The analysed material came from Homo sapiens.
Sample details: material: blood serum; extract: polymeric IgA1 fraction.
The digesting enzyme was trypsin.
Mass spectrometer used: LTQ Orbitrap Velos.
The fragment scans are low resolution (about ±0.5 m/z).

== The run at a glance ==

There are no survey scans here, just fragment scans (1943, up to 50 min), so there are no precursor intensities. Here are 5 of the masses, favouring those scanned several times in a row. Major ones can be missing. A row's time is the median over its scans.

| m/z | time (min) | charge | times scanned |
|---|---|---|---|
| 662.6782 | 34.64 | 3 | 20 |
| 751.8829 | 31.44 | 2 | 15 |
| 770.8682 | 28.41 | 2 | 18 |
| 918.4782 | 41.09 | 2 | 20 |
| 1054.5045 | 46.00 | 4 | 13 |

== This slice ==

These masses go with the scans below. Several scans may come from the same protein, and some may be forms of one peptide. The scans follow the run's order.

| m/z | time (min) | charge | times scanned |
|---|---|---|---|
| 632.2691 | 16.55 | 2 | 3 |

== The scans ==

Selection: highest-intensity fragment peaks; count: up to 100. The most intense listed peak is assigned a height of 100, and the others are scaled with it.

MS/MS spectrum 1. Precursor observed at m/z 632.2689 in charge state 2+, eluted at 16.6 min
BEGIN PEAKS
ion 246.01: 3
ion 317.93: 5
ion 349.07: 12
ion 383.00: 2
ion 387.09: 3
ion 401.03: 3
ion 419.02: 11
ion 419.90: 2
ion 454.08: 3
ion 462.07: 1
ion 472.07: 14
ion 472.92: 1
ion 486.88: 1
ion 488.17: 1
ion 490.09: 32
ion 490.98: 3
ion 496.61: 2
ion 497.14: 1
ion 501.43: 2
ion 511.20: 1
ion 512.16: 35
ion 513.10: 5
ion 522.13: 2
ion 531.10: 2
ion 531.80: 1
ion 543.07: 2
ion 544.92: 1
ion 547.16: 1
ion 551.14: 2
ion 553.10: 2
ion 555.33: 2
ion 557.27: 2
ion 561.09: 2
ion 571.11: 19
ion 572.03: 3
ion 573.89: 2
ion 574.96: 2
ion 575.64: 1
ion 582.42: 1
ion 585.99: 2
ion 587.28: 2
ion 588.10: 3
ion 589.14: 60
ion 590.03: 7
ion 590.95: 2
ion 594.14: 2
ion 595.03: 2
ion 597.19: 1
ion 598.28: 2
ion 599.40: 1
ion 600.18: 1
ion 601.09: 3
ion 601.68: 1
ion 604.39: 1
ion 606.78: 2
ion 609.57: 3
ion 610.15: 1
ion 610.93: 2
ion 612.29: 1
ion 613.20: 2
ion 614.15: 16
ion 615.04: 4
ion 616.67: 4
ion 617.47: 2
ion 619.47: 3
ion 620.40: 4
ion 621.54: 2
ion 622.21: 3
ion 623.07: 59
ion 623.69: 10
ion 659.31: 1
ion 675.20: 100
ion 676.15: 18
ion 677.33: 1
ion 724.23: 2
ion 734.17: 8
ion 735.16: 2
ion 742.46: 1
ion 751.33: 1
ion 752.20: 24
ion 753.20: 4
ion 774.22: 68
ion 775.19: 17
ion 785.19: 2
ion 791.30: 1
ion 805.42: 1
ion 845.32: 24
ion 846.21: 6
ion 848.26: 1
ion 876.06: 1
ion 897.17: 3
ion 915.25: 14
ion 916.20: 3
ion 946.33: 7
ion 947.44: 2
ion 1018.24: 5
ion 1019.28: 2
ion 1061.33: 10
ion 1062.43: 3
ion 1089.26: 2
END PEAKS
Interpretation: SDDTAVYYCAR
How sure: 99%
Fragment annotation: y2 (246.01), b3 (317.93), y3 (349.07), b4-H2O (401.03), b4 (419.02), b4 isotope (419.90), b5-H2O (472.07), b5-H2O isotope (472.92), b5 (490.09), b5 isotope (490.98), y4 (512.16), y4 isotope (513.10), b6-H2O (571.11), b6-H2O isotope (572.03), b6 (589.14), b6 isotope (590.03), precursor-H2O^2+ (623.07), y5 (675.20), y5 isotope (676.15), b7-H2O (734.17), b7-H2O isotope (735.16), b7 (752.20), b7 isotope (753.20), y6 (774.22), y6 isotope (775.19), y7 (845.32), y7 isotope (846.21), b8-H2O (897.17), b8 (915.25), b8 isotope (916.20), y8 (946.33), y8 isotope (947.44), b9 (1018.24), b9 isotope (1019.28), y9 (1061.33), y9 isotope (1062.43), b10 (1089.26)

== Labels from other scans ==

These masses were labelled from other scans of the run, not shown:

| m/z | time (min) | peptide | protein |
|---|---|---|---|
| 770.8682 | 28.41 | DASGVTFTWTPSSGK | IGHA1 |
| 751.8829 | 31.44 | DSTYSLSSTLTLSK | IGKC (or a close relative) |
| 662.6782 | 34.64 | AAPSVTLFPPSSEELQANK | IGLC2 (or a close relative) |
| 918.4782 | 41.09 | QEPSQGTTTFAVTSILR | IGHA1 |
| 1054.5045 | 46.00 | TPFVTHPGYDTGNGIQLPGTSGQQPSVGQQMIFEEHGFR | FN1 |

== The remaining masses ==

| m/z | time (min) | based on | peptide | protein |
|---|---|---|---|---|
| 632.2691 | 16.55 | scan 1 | SDDTAVYYCAR | IGHV1-2 (or a close relative) |